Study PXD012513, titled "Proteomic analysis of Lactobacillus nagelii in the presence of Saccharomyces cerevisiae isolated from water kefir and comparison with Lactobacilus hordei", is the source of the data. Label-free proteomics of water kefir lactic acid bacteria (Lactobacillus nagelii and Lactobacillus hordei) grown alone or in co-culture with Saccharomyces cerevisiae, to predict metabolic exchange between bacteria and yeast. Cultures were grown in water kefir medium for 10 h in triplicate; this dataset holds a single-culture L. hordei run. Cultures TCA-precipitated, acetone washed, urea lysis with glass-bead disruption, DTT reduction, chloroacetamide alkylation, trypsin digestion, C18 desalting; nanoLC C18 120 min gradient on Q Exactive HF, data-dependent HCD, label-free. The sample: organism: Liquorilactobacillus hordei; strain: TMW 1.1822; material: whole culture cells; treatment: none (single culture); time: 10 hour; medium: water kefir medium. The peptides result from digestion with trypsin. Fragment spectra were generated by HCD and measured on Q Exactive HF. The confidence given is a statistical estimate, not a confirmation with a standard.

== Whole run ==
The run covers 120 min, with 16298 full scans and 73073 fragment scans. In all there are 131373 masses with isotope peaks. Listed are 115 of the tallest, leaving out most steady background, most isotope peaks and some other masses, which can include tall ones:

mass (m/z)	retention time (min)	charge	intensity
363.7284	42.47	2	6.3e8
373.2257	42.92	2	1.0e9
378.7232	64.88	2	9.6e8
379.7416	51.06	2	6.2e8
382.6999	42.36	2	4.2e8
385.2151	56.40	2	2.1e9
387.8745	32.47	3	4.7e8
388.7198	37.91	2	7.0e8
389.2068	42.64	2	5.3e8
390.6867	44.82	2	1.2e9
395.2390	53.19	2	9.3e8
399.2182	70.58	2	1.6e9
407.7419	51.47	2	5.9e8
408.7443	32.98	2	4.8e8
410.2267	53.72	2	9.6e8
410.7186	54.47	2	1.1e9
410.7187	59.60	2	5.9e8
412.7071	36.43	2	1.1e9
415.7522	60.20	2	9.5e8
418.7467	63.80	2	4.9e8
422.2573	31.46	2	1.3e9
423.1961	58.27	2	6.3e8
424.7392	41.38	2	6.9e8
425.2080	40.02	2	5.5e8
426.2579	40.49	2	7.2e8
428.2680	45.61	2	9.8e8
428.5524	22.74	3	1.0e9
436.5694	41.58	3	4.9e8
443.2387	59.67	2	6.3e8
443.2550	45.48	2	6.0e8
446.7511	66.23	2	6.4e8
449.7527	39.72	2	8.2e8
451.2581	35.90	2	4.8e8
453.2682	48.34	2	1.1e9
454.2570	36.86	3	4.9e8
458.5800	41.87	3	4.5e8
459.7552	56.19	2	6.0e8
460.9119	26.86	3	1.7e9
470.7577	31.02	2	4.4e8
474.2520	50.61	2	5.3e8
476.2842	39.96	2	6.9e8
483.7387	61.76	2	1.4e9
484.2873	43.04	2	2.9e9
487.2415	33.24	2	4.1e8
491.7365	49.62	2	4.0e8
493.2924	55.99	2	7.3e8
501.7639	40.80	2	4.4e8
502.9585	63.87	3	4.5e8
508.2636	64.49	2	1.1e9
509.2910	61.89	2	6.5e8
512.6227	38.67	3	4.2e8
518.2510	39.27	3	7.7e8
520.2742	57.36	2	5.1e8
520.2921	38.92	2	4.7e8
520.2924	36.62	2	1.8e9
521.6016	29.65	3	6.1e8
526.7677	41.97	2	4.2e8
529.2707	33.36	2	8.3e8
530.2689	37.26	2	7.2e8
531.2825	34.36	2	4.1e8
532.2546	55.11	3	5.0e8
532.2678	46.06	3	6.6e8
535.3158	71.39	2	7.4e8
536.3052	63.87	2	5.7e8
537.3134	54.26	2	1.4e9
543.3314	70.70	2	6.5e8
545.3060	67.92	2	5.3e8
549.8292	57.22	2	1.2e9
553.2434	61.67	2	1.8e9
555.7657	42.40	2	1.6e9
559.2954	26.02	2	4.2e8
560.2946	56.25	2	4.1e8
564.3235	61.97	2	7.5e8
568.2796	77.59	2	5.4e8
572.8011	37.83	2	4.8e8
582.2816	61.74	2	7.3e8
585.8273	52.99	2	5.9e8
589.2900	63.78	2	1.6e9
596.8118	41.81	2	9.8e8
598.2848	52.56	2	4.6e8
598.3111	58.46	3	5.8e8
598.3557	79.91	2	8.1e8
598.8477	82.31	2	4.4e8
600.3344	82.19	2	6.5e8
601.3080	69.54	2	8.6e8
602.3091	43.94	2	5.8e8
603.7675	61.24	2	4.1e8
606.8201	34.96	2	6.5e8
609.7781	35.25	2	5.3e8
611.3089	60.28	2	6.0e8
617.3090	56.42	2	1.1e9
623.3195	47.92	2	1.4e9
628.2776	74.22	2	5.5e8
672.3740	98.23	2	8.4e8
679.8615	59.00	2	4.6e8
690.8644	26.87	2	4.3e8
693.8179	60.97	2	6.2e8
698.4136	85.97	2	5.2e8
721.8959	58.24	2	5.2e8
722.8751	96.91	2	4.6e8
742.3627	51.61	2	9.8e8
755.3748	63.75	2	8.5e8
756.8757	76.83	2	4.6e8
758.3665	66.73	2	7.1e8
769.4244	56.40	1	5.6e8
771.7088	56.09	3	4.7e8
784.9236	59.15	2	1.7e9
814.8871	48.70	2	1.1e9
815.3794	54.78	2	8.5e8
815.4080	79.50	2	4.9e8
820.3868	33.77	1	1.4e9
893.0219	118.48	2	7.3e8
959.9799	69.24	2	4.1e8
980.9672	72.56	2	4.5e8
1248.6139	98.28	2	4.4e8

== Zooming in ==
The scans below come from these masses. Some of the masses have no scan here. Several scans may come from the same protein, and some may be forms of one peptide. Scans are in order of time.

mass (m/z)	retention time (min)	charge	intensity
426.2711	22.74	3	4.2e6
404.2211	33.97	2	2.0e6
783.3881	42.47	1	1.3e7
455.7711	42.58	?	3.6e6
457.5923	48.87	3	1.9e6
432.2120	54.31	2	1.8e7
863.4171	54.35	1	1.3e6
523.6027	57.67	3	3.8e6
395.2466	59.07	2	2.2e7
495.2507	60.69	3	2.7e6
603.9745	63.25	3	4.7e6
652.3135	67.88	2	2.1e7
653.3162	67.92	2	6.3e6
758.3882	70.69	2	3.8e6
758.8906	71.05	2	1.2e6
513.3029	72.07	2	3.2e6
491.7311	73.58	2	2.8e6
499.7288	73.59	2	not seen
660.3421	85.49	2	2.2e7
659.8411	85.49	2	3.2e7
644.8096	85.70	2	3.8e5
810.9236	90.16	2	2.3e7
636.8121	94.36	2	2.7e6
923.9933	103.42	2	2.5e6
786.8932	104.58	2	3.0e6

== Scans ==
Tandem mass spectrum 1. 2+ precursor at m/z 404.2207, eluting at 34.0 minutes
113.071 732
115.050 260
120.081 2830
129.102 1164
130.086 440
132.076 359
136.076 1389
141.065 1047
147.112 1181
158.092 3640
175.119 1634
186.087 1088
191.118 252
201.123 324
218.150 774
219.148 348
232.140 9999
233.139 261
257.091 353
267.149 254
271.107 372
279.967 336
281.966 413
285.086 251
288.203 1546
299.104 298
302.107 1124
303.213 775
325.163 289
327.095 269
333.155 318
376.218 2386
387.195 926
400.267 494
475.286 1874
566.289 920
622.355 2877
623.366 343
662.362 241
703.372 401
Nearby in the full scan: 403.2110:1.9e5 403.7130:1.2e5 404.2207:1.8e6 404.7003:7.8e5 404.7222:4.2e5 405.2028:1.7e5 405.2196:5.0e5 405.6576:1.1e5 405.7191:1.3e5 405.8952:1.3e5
Ion assignments:
y1 +K 147.112
y2 +A 218.150
y4 +SA 376.218
y5 +V 475.286
y6 +F 622.355
b2 +NA 186.087
b3 +F 333.155
y1-H2O 129.102
y1-NH3 130.086
y2-NH3 201.123
a2 158.092
imm. F 120.081
Suggested sequence: NAFVSAAK
Estimated probability: 99%
Close rivals: none found

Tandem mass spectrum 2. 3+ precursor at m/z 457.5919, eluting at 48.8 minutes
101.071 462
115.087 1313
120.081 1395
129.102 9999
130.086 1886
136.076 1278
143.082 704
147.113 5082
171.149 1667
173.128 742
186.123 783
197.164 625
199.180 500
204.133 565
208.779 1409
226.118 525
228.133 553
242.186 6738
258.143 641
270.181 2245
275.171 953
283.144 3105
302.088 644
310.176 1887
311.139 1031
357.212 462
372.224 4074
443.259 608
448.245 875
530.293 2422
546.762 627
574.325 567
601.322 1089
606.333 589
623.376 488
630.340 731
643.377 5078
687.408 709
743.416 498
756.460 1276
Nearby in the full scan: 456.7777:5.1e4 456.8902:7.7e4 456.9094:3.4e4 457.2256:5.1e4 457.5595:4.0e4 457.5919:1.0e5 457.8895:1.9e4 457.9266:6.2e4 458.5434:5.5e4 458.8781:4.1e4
Ion assignments:
y1 +K 147.113
y2 +Q 275.171
b2 +AA 143.082
y1-H2O 129.102
y1-NH3 130.086
y2-NH3 258.143
y10-NH3++ 606.333
a2 115.087
imm. Q 101.071
Suggested sequence: AAQDKIQLIDQK
Estimated probability: 90%
Close rivals: none found

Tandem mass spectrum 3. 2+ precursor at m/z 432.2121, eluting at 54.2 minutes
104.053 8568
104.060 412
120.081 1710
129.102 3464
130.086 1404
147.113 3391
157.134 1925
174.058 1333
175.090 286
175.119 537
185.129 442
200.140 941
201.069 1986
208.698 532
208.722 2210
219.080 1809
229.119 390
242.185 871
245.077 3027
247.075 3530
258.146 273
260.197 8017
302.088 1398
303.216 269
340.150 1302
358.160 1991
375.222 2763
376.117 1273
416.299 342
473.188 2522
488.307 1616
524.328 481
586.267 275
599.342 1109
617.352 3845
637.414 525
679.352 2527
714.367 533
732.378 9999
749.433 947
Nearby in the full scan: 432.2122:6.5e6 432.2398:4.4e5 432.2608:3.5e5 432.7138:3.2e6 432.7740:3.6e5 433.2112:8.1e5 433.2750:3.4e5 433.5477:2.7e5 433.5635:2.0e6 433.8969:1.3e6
Ion assignments:
y1 +K 147.113
y2 +L 260.197
y3 +D 375.222
y4 +I 488.307
y5 +E 617.352
y6 +D 732.378
b2 +MD 247.075
b3 +E 376.117
y1-H2O 129.102
y1-NH3 130.086
y2-H2O 242.185
y5-H2O 599.342
y6-H2O 714.367
a2 219.080
internal ID 229.119
internal DE 245.077
internal DEI-H2O 340.150
internal DEI 358.160
internal DEID 473.188
imm. M 104.053
Suggested sequence: MDEIDLK
Estimated probability: 99%
Close rivals: none found

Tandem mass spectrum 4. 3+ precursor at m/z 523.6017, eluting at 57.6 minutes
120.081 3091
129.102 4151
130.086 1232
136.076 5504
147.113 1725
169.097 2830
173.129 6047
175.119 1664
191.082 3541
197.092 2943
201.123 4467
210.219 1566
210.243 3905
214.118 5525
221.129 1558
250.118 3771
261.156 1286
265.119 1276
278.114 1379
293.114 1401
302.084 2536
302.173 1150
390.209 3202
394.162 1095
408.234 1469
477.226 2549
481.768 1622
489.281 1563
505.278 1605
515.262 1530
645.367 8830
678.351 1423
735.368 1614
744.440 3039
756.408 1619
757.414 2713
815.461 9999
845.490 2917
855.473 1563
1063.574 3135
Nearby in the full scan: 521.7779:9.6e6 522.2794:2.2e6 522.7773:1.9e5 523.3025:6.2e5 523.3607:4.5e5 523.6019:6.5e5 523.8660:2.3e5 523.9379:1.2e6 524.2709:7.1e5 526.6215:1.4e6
Ion assignments:
y1 +K 147.113
y2 +N 261.156
y4 +SE 477.226
y7 +PLK 815.461
y7++ 408.234
y8++ +F 481.768
y9 +T 1063.574
y11++ +YE 678.351
y12++ +N 735.368
b2 +VN 214.118
y1-H2O 129.102
y1-NH3 130.086
b2-NH3 197.092
internal YET 394.162
imm. F 120.081
imm. Y 136.076
Suggested sequence: VNYETFPLKSENK
Estimated probability: 99%
Close rivals: none found
Probable co-eluting peptide: SLTVGVVGTGR, charge 2, m/z 523.30; its peaks: y1 175.119, b2 201.123, b3 302.173, y4 390.209, y5 489.281, y7 645.367

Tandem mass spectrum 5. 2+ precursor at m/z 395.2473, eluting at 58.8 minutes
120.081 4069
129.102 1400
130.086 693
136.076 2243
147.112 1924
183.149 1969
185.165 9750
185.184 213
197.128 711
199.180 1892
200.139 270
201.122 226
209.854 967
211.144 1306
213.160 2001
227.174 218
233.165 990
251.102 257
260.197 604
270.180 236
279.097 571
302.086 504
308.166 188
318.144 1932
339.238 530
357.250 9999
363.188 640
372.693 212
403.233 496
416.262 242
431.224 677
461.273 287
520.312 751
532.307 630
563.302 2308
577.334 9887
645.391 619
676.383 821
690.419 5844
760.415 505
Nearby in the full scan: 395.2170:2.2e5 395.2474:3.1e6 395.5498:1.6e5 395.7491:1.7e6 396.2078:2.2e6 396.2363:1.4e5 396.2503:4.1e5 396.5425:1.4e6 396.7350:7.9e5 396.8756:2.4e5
Ion assignments:
y1 +K 147.112
y2 +I 260.197
y3 +P 357.250
y4 +Y 520.312
y5 +G 577.334
y6 +L 690.419
b2 +VL 213.160
b3 +G 270.180
y1-H2O 129.102
y1-NH3 130.086
y3-H2O 339.238
a2 185.165
internal PI-CO 183.149
internal PI 211.144
internal GYP 318.144
imm. Y 136.076
Suggested sequence: VLGYPIK
Estimated probability: 99%
Close rivals: none found

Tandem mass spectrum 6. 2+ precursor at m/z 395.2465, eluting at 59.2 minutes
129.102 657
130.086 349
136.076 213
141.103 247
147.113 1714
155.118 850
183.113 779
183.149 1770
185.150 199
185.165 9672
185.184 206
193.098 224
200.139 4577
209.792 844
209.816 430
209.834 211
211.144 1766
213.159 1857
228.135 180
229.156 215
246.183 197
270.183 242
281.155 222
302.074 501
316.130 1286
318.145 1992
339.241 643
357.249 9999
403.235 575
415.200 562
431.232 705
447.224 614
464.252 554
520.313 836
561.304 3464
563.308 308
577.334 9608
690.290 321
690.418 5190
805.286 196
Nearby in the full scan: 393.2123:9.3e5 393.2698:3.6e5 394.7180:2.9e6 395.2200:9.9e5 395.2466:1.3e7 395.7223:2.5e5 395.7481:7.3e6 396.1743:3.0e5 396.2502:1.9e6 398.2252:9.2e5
Same precursor as scan 5 and at about the same time. The peaks in common include that scan's b2, b3, y1, y3, y4, y5 and y6.
Ion assignments:
y1 +K 147.113
y3 +PI 357.249
y4 +Y 520.313
y5 +G 577.334
y6 +L 690.418
b2 +VL 213.159
b3 +G 270.183
y1-H2O 129.102
y1-NH3 130.086
y3-H2O 339.241
a2 185.165
internal PI-CO 183.149
internal PI 211.144
internal GYP 318.145
internal LGYP 431.232
imm. Y 136.076
Suggested sequence: VLGYPIK
Estimated probability: 99%
Close rivals: none found

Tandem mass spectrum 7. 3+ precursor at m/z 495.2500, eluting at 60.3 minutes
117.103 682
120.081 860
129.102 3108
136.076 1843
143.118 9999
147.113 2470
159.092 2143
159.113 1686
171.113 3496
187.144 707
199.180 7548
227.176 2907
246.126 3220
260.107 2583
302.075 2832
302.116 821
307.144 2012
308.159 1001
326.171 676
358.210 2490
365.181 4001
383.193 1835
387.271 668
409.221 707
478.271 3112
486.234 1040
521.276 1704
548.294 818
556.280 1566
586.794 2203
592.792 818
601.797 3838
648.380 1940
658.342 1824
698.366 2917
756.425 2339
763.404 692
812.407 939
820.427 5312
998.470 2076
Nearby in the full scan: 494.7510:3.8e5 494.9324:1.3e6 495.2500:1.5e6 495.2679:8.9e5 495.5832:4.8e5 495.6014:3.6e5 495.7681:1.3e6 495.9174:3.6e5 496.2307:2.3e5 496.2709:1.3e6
Ion assignments:
y1 +K 147.113
y6 698.366
y9 +GQD 998.470
y10++ +L 556.280
b2 +VC(+57.02) 260.107
y1-H2O 129.102
imm. Y 136.076
Suggested sequence: VC(+57.02)ILGQDPYHGPK
Estimated probability: 90%
Close rivals: none found
Probable co-eluting peptide: GLGDAVLM(+15.99)AK, charge 2, m/z 495.77; its peaks: b2 171.113, y4 478.271, y6 648.380, y7 763.404, y8 820.427

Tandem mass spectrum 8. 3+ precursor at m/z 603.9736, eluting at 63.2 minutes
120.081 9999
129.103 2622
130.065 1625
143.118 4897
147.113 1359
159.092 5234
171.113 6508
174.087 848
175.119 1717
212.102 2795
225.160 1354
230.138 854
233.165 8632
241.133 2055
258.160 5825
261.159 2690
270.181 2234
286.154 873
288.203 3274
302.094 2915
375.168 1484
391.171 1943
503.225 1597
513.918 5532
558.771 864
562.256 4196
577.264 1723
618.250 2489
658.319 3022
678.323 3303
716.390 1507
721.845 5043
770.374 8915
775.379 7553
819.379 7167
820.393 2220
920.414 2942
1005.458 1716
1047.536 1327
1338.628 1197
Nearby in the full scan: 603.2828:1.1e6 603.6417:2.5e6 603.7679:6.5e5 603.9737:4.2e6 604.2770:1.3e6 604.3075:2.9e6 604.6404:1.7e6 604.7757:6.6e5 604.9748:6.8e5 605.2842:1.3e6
Ion assignments:
y1 +K 147.113
y9 1047.536
y13++ 775.379
b2 +FL 261.159
y1-H2O 129.103
a2 233.165
internal PNY 375.168
internal PNYQ 503.225
internal PNYQD 618.250
imm. F 120.081
Suggested sequence: FLPNYQDINEETAKK
Estimated probability: 85%
Close rivals: GIVPSGASTGEHEAVELR isolated at M+1, 10%
The fragments do not clearly separate these candidates.

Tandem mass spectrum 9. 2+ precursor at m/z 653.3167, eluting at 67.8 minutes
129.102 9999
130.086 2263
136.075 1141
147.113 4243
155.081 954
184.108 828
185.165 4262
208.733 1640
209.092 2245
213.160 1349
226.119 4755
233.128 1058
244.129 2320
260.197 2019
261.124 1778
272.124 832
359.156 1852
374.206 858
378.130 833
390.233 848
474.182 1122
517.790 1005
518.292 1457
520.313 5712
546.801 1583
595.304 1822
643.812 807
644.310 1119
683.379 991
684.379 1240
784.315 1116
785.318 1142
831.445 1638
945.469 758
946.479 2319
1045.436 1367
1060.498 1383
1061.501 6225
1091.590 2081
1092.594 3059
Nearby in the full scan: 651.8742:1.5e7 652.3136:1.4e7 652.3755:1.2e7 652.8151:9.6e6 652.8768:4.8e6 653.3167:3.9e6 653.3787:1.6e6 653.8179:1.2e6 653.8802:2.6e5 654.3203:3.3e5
Ion assignments:
y1 +K 147.113
y2 +I 260.197
y4 +PY 520.313
y5 +Y 683.379
y7 +DF 945.469
y8 +D 1060.498
b2 +DK 244.129
b3 +D 359.156
b4 +D 474.182
b6 +FY 784.315
y1-H2O 129.102
y1-NH3 130.086
b2-H2O 226.119
internal PYI 374.206
internal DDF 378.130
imm. Y 136.075
y5 iso1 684.379
b6 iso1 785.318
y7 iso1 946.479
y8 iso1 1061.501
Suggested sequence: DKDDFYPYIK isolated at M+2
Estimated probability: 99%
Close rivals: none found

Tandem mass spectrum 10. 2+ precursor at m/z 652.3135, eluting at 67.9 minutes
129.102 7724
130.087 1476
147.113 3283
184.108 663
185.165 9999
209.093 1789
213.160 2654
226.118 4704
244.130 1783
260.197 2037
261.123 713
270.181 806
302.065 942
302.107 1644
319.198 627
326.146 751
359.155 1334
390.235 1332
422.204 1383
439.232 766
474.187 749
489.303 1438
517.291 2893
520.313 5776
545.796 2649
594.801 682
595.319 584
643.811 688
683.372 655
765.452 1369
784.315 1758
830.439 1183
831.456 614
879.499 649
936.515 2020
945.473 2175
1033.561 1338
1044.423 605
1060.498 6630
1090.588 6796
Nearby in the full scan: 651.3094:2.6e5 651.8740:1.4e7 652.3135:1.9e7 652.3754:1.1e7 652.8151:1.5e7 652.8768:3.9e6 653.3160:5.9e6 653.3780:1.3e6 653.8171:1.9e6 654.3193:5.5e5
Ion assignments:
y1 +K 147.113
y2 +I 260.197
y4 +PY 520.313
y5 +Y 683.372
y6 +F 830.439
y7 +D 945.473
y8 +D 1060.498
y9++ +K 594.801
b2 +DK 244.130
b3 +D 359.155
b4 +D 474.187
b6 +FY 784.315
b8 +PY 1044.423
y1-H2O 129.102
y1-NH3 130.087
b2-H2O 226.118
internal YP 261.123
Suggested sequence: DKDDFYPYIK
Estimated probability: 99%
Close rivals: none found

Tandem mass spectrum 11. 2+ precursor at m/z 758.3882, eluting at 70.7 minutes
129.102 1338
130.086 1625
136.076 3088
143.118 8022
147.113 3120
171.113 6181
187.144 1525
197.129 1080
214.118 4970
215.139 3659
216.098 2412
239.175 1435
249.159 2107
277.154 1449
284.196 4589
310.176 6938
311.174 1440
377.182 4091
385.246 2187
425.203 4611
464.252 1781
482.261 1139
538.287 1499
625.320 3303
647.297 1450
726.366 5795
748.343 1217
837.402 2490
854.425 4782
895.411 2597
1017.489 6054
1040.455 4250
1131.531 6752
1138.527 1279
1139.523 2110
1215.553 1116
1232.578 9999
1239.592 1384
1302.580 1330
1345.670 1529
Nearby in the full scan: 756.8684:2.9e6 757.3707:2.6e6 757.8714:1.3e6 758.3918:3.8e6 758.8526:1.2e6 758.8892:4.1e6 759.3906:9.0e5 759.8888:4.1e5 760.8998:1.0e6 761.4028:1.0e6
Ion assignments:
y1 +K 147.113
y2 +Y 310.176
y3 +D 425.203
y4 +I 538.287
y5 +S 625.320
y6 +T 726.366
y7 +Q 854.425
y8 +Y 1017.489
y9 +N 1131.531
y10 +T 1232.578
y11 +I 1345.670
b2 +GI 171.113
b3 +I 284.196
b4 +T 385.246
y1-H2O 129.102
y1-NH3 130.086
y7-NH3 837.402
y10-NH3 1215.553
b5-NH3 482.261
a2 143.118
internal IT-CO 187.144
internal IT-H2O 197.129
internal IT 215.139
internal TN 216.098
imm. Y 136.076
Suggested sequence: GIITNYQTSIDYK
Estimated probability: 99%
Close rivals: none found

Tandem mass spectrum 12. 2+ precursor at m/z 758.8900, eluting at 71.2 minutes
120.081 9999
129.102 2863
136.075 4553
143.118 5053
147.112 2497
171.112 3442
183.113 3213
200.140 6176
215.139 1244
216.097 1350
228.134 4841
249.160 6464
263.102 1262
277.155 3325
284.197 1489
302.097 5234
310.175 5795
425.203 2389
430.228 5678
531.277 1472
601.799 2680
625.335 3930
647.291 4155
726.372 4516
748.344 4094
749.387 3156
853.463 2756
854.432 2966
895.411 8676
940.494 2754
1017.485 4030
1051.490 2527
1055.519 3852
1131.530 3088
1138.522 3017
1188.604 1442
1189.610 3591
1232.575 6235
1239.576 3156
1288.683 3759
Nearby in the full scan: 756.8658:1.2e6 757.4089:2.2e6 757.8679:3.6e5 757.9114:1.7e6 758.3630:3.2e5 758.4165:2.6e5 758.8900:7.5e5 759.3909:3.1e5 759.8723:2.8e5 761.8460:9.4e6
Ion assignments:
y1 +K 147.112
y2 +Y 310.175
y3 +D 425.203
y6 +TSI 726.372
y7 +Q 854.432
y8 +Y 1017.485
y9 +N 1131.530
y10 +T 1232.575
b2 +GI 171.112
b3 +I 284.197
y1-H2O 129.102
a2 143.118
p-H2O++ 749.387
internal QTSI 430.228
imm. Y 136.075
Suggested sequence: GIITNYQTSIDYK isolated at M+1
Estimated probability: 99%
Close rivals: none found

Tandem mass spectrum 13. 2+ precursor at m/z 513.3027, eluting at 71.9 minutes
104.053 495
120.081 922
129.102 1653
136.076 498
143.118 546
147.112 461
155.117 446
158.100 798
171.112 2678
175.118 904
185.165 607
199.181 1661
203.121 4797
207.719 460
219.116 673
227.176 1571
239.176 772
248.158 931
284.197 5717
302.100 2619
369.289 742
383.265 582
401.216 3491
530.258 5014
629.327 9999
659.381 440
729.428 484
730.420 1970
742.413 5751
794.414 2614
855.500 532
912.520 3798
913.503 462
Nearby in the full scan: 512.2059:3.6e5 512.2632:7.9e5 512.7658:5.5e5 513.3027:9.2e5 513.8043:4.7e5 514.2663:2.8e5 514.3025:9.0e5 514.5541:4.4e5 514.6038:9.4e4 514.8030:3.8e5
Ion assignments:
y1 +R 175.118
y3 +PE 401.216
y4 +E 530.258
y5 +V 629.327
y6 +L 742.413
y7 +L 855.500
y8 +G 912.520
b2 +IG 171.112
b3 +L 284.197
a2 143.118
internal LL-CO 199.181
internal LL 227.176
internal GLLV 383.265
Suggested sequence: IGLLVEPER
Estimated probability: 99%
Close rivals: none found

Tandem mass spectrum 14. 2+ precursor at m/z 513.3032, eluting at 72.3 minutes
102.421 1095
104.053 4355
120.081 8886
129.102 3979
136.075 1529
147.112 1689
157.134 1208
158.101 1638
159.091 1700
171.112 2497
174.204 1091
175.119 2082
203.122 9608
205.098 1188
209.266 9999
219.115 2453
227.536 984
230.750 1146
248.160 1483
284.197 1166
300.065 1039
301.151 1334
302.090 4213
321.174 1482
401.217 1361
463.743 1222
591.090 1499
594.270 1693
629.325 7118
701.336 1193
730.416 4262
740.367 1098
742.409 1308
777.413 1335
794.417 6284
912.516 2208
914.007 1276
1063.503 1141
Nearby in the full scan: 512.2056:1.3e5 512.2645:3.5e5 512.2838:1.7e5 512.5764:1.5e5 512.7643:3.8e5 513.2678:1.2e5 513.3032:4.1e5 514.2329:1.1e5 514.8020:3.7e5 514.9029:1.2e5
Same precursor as scan 13 and at about the same time. The peaks in common include that scan's b2, b3, y1, y3, y5, y6 and y8.
Ion assignments:
y1 +R 175.119
y3 +PE 401.217
y5 +VE 629.325
y6 +L 742.409
y8 +GL 912.516
b2 +IG 171.112
b3 +L 284.197
Suggested sequence: IGLLVEPER
Estimated probability: 99%
Close rivals: none found

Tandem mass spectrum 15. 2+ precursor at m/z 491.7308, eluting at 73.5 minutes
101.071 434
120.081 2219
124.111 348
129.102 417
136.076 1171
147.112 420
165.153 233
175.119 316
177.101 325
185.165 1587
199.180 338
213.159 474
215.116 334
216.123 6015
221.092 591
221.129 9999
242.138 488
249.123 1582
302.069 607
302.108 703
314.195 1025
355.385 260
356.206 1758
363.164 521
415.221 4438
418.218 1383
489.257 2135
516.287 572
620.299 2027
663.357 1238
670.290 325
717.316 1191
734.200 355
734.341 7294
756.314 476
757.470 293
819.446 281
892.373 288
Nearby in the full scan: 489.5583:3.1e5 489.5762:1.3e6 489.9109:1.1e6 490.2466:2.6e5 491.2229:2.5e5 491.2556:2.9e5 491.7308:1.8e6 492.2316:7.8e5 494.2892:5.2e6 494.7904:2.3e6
Ion assignments:
y1 +R 175.119
y3 +GW 418.218
y4 +A 489.257
y5 +M 620.299
y6 +N 734.341
b2 +TF 249.123
b3 +N 363.164
y6-NH3 717.316
a2 221.129
imm. F 120.081
Suggested sequence: TFNMAGWR
Estimated probability: 99%
Close rivals: none found

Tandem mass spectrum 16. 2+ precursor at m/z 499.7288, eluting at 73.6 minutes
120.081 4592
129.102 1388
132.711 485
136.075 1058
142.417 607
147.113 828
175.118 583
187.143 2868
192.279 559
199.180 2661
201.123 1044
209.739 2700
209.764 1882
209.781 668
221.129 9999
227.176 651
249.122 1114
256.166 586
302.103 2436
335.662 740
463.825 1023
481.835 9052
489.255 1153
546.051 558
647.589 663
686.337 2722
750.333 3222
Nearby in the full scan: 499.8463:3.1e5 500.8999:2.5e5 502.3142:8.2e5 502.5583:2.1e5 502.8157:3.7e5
Compared with scan 15, this peptide measures about 16.00 Da heavier. Shared peaks include scan 15's b2, y1 and y4. Moved by the same mass: scan 15's y6 to 750.333.
Ion assignments:
y1 +R 175.118
y4 +AGW 489.255
y6 +NM(+15.99) 750.333
b2 +TF 249.122
y6-CH4SO 686.337
a2 221.129
imm. F 120.081
Suggested sequence: TFNM(+15.99)AGWR
Estimated probability: 90%
Close rivals: none found

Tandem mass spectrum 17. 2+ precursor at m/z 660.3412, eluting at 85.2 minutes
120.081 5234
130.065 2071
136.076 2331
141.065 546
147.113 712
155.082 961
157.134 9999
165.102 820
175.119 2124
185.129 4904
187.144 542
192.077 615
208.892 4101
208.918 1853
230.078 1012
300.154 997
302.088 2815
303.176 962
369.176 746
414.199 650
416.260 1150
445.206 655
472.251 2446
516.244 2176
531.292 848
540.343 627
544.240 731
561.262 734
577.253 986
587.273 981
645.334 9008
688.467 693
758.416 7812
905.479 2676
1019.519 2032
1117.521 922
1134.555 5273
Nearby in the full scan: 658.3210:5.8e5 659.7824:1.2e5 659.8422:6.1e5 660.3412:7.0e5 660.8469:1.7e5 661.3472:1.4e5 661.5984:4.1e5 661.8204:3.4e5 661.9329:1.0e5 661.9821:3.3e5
Ion assignments:
y1 +R 175.119
y2 +Q 303.176
y3 +I 416.260
y4 +D 531.292
y5 +N 645.334
y6 +I 758.416
y7 +F 905.479
y8 +N 1019.519
y9 +D 1134.555
b2 +AL 185.129
b3 +D 300.154
b4 +N 414.199
b5 +F 561.262
y9-NH3 1117.521
b5-NH3 544.240
a2 157.134
internal DN 230.078
imm. F 120.081
Suggested sequence: ALDNFINDIQR isolated at M+1
Estimated probability: 99%
Close rivals: none found

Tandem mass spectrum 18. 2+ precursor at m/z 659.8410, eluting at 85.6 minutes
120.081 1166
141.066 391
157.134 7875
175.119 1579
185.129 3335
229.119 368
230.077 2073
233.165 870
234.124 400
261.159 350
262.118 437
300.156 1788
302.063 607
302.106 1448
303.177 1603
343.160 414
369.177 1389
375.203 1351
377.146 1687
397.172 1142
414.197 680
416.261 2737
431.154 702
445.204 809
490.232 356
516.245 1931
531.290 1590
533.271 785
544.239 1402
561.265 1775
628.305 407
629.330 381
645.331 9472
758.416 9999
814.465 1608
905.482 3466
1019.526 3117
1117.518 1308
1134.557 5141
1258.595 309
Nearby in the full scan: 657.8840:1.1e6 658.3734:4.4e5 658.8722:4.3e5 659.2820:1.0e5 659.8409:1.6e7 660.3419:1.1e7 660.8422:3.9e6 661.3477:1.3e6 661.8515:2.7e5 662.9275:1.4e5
Ion assignments:
y1 +R 175.119
y2 +Q 303.177
y3 +I 416.261
y4 +D 531.290
y5 +N 645.331
y6 +I 758.416
y7 +F 905.482
y8 +N 1019.526
y9 +D 1134.557
b2 +AL 185.129
b3 +D 300.156
b4 +N 414.197
b5 +F 561.265
y5-NH3 628.305
y9-NH3 1117.518
b4-NH3 397.172
b5-NH3 544.239
a2 157.134
a5 533.271
internal LD 229.119
internal DN 230.077
internal FI-CO 233.165
internal NF-CO 234.124
internal FI 261.159
internal NF 262.118
internal LDN 343.160
internal NFI 375.203
internal DNF 377.146
internal LDNF 490.232
imm. F 120.081
Suggested sequence: ALDNFINDIQR
Estimated probability: 99%
Close rivals: none found

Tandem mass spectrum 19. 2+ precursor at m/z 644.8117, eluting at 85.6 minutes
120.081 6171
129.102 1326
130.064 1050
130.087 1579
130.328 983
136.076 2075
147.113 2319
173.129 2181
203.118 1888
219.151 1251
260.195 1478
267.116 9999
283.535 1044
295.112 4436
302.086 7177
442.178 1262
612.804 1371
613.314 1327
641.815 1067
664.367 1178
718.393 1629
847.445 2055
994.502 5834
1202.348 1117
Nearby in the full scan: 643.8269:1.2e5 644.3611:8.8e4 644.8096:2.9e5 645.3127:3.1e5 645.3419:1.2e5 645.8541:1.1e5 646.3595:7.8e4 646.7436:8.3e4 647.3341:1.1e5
Ion assignments:
y1 +K 147.113
y2 +L 260.195
y6 718.393
y7 +E 847.445
y8 +F 994.502
b2 +M(+15.99)F 295.112
b3 +F 442.178
y1-H2O 129.102
y1-NH3 130.087
a2 267.116
imm. F 120.081
Suggested sequence: M(+15.99)FFEESELLK
Estimated probability: 99%
Close rivals: none found

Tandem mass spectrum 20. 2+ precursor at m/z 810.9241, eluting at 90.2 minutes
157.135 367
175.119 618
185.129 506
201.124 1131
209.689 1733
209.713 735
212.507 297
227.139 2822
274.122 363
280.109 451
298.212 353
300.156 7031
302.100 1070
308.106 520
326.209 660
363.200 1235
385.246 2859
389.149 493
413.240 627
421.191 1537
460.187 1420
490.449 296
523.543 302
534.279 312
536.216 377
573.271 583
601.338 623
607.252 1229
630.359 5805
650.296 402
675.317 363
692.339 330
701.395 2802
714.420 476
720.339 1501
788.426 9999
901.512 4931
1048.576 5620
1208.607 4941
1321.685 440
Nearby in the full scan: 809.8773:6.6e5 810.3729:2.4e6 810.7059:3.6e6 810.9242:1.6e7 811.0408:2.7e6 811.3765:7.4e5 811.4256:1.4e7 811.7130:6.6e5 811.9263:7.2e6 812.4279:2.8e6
Ion assignments:
y1 +R 175.119
y3 +ST 363.200
y6 +PAV 630.359
y7 +A 701.395
y8 +S 788.426
y9 +I 901.512
y10 +F 1048.576
y11 +C(+57.02) 1208.607
y12 +I 1321.685
b2 +LA 185.129
b3 +D 300.156
b4 +I 413.240
b5 +C(+57.02) 573.271
b6 +F 720.339
a2 157.135
a4 385.246
internal IS 201.124
internal IC(+57.02) 274.122
internal C(+57.02)F-CO 280.109
internal C(+57.02)F 308.106
internal DIC(+57.02) 389.149
internal IC(+57.02)F 421.191
internal ADIC(+57.02) 460.187
internal DIC(+57.02)F 536.216
Suggested sequence: LADIC(+57.02)FISAPAVSTR
Estimated probability: 99%
Close rivals: none found

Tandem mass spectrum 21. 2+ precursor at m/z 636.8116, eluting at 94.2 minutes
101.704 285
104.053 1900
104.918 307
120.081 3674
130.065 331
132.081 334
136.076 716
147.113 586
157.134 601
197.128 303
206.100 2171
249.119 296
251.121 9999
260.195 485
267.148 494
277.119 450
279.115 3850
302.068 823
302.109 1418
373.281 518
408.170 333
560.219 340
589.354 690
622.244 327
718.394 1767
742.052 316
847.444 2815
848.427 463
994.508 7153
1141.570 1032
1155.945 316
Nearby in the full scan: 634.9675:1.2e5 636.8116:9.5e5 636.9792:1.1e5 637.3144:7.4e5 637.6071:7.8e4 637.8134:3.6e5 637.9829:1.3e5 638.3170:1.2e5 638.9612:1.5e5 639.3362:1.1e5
Relative to scan 19, this peptide measures about 16.00 Da lighter. Recurring here: scan 19's y1, y2, y6, y7 and y8. Moved by the same mass: scan 19's b2 to 279.115.
Ion assignments:
y1 +K 147.113
y2 +L 260.195
y3 +L 373.281
y5 +SE 589.354
y6 +E 718.394
y7 +E 847.444
y8 +F 994.508
y9 +F 1141.570
b2 +MF 279.115
b3-H2O 408.170
a2 251.121
internal FE 277.119
imm. M 104.053
imm. F 120.081
Suggested sequence: MFFEESELLK
Estimated probability: 99%
Close rivals: none found

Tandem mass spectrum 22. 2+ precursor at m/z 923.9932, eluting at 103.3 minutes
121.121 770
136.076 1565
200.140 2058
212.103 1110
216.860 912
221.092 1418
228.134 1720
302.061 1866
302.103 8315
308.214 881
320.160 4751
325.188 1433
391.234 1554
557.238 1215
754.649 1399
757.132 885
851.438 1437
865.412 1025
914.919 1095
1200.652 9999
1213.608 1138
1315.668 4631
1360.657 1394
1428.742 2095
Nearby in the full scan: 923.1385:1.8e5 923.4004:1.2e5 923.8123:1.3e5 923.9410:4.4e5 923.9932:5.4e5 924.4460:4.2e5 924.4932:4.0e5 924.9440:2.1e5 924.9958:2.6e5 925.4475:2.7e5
Ion assignments:
y12 1200.652
y13 +D 1315.668
y14 +L 1428.742
b2 +YG 221.092
b3 +V 320.160
internal LGG 228.134
imm. Y 136.076
Suggested sequence: YGVVLDPETEVAILGGSK
Estimated probability: 90%
Close rivals: none found

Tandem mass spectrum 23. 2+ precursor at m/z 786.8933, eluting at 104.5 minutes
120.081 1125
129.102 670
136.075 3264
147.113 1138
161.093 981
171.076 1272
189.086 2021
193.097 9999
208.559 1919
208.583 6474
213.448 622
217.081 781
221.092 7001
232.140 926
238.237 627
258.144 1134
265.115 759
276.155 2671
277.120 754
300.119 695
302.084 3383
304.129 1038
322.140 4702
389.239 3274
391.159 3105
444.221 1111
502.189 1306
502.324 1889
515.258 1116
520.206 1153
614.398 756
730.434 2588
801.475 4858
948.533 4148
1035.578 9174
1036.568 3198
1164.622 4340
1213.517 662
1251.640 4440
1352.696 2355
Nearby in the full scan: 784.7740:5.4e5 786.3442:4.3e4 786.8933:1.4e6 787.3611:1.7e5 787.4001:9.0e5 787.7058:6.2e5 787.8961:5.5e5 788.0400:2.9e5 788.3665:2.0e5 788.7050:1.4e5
Ion assignments:
y1 +K 147.113
y2 +E 276.155
y3 +L 389.239
y4 +L 502.324
y6 +DL 730.434
y7 +A 801.475
y8 +F 948.533
y9 +S 1035.578
y10 +E 1164.622
y11 +S 1251.640
y12 +T 1352.696
b2 +GY 221.092
b3 +T 322.140
y1-H2O 129.102
y2-H2O 258.144
b3-H2O 304.129
b4-H2O 391.159
b5-H2O 520.206
a2 193.097
internal TS-CO 161.093
internal TS-H2O 171.076
internal TS 189.086
internal SE 217.081
imm. F 120.081
imm. Y 136.075
Suggested sequence: GYTSESFADLLLEK
Estimated probability: 99%
Close rivals: none found

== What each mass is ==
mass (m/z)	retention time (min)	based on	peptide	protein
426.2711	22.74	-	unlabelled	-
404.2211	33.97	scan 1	NAFVSAAK	Aspartate aminotransferase (A0A3S6QM90)
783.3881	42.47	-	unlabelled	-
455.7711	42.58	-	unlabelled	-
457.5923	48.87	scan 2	AAQDKIQLIDQK	ung
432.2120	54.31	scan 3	MDEIDLK	AsnC family transcriptional regulator (A0A3S6QR34)
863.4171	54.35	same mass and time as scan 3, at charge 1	MDEIDLK	AsnC family transcriptional regulator (A0A3S6QR34)
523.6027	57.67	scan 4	VNYETFPLKSENK	Aspartate aminotransferase (A0A3S6QM90)
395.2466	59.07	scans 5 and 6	VLGYPIK	AsnC family transcriptional regulator (A0A3S6QR34)
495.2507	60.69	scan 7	VC(+57.02)ILGQDPYHGPK	ung
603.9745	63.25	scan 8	FLPNYQDINEETAKK	Aspartate aminotransferase (A0A3S6QM90)
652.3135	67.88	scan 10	DKDDFYPYIK	AsnC family transcriptional regulator (A0A3S6QR34)
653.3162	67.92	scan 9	DKDDFYPYIK isolated at M+2	AsnC family transcriptional regulator (A0A3S6QR34)
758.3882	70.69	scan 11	GIITNYQTSIDYK	AsnC family transcriptional regulator (A0A3S6QR34)
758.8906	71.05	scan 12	GIITNYQTSIDYK isolated at M+1	AsnC family transcriptional regulator (A0A3S6QR34)
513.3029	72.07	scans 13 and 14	IGLLVEPER	Aspartate aminotransferase (A0A3S6QM90)
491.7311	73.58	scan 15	TFNMAGWR	Aspartate aminotransferase (A0A3S6QM90)
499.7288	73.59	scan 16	TFNM(+15.99)AGWR	Aspartate aminotransferase (A0A3S6QM90)
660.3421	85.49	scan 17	ALDNFINDIQR isolated at M+1	AsnC family transcriptional regulator (A0A3S6QR34)
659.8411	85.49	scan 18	ALDNFINDIQR	AsnC family transcriptional regulator (A0A3S6QR34)
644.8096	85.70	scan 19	M(+15.99)FFEESELLK	Aspartate aminotransferase (A0A3S6QM90)
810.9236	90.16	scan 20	LADIC(+57.02)FISAPAVSTR	AsnC family transcriptional regulator (A0A3S6QR34)
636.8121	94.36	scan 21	MFFEESELLK	Aspartate aminotransferase (A0A3S6QM90)
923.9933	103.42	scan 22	YGVVLDPETEVAILGGSK	Aspartate aminotransferase (A0A3S6QM90)
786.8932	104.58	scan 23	GYTSESFADLLLEK	Aspartate aminotransferase (A0A3S6QM90)

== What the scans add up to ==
- Scans 1, 4, 8, 13, 14, 15, 16, 19, 21, 22 and 23: 8 peptides of Aspartate aminotransferase (BSQ49_01850, A0A3S6QM90, Liquorilactobacillus hordei). These scans cover residues 1-10, 87-104, 140-167, 241-248, 306-313, 335-348 and 369-377 of its 391 residues.
- Scans 2 and 7: 2 peptides of Uracil-DNA glycosylase (ung, A0A3Q8CX82, Liquorilactobacillus hordei). These scans cover residues 59-71 and 167-178 of its 227 residues.
- Scans 3, 5, 6, 9, 10, 11, 12, 17, 18 and 20: 6 peptides of AsnC family transcriptional regulator (BSQ49_00335, A0A3S6QR34, Liquorilactobacillus hordei). These scans cover residues 1-7, 23-37, 45-64, 75-84 and 112-122 of its 150 residues.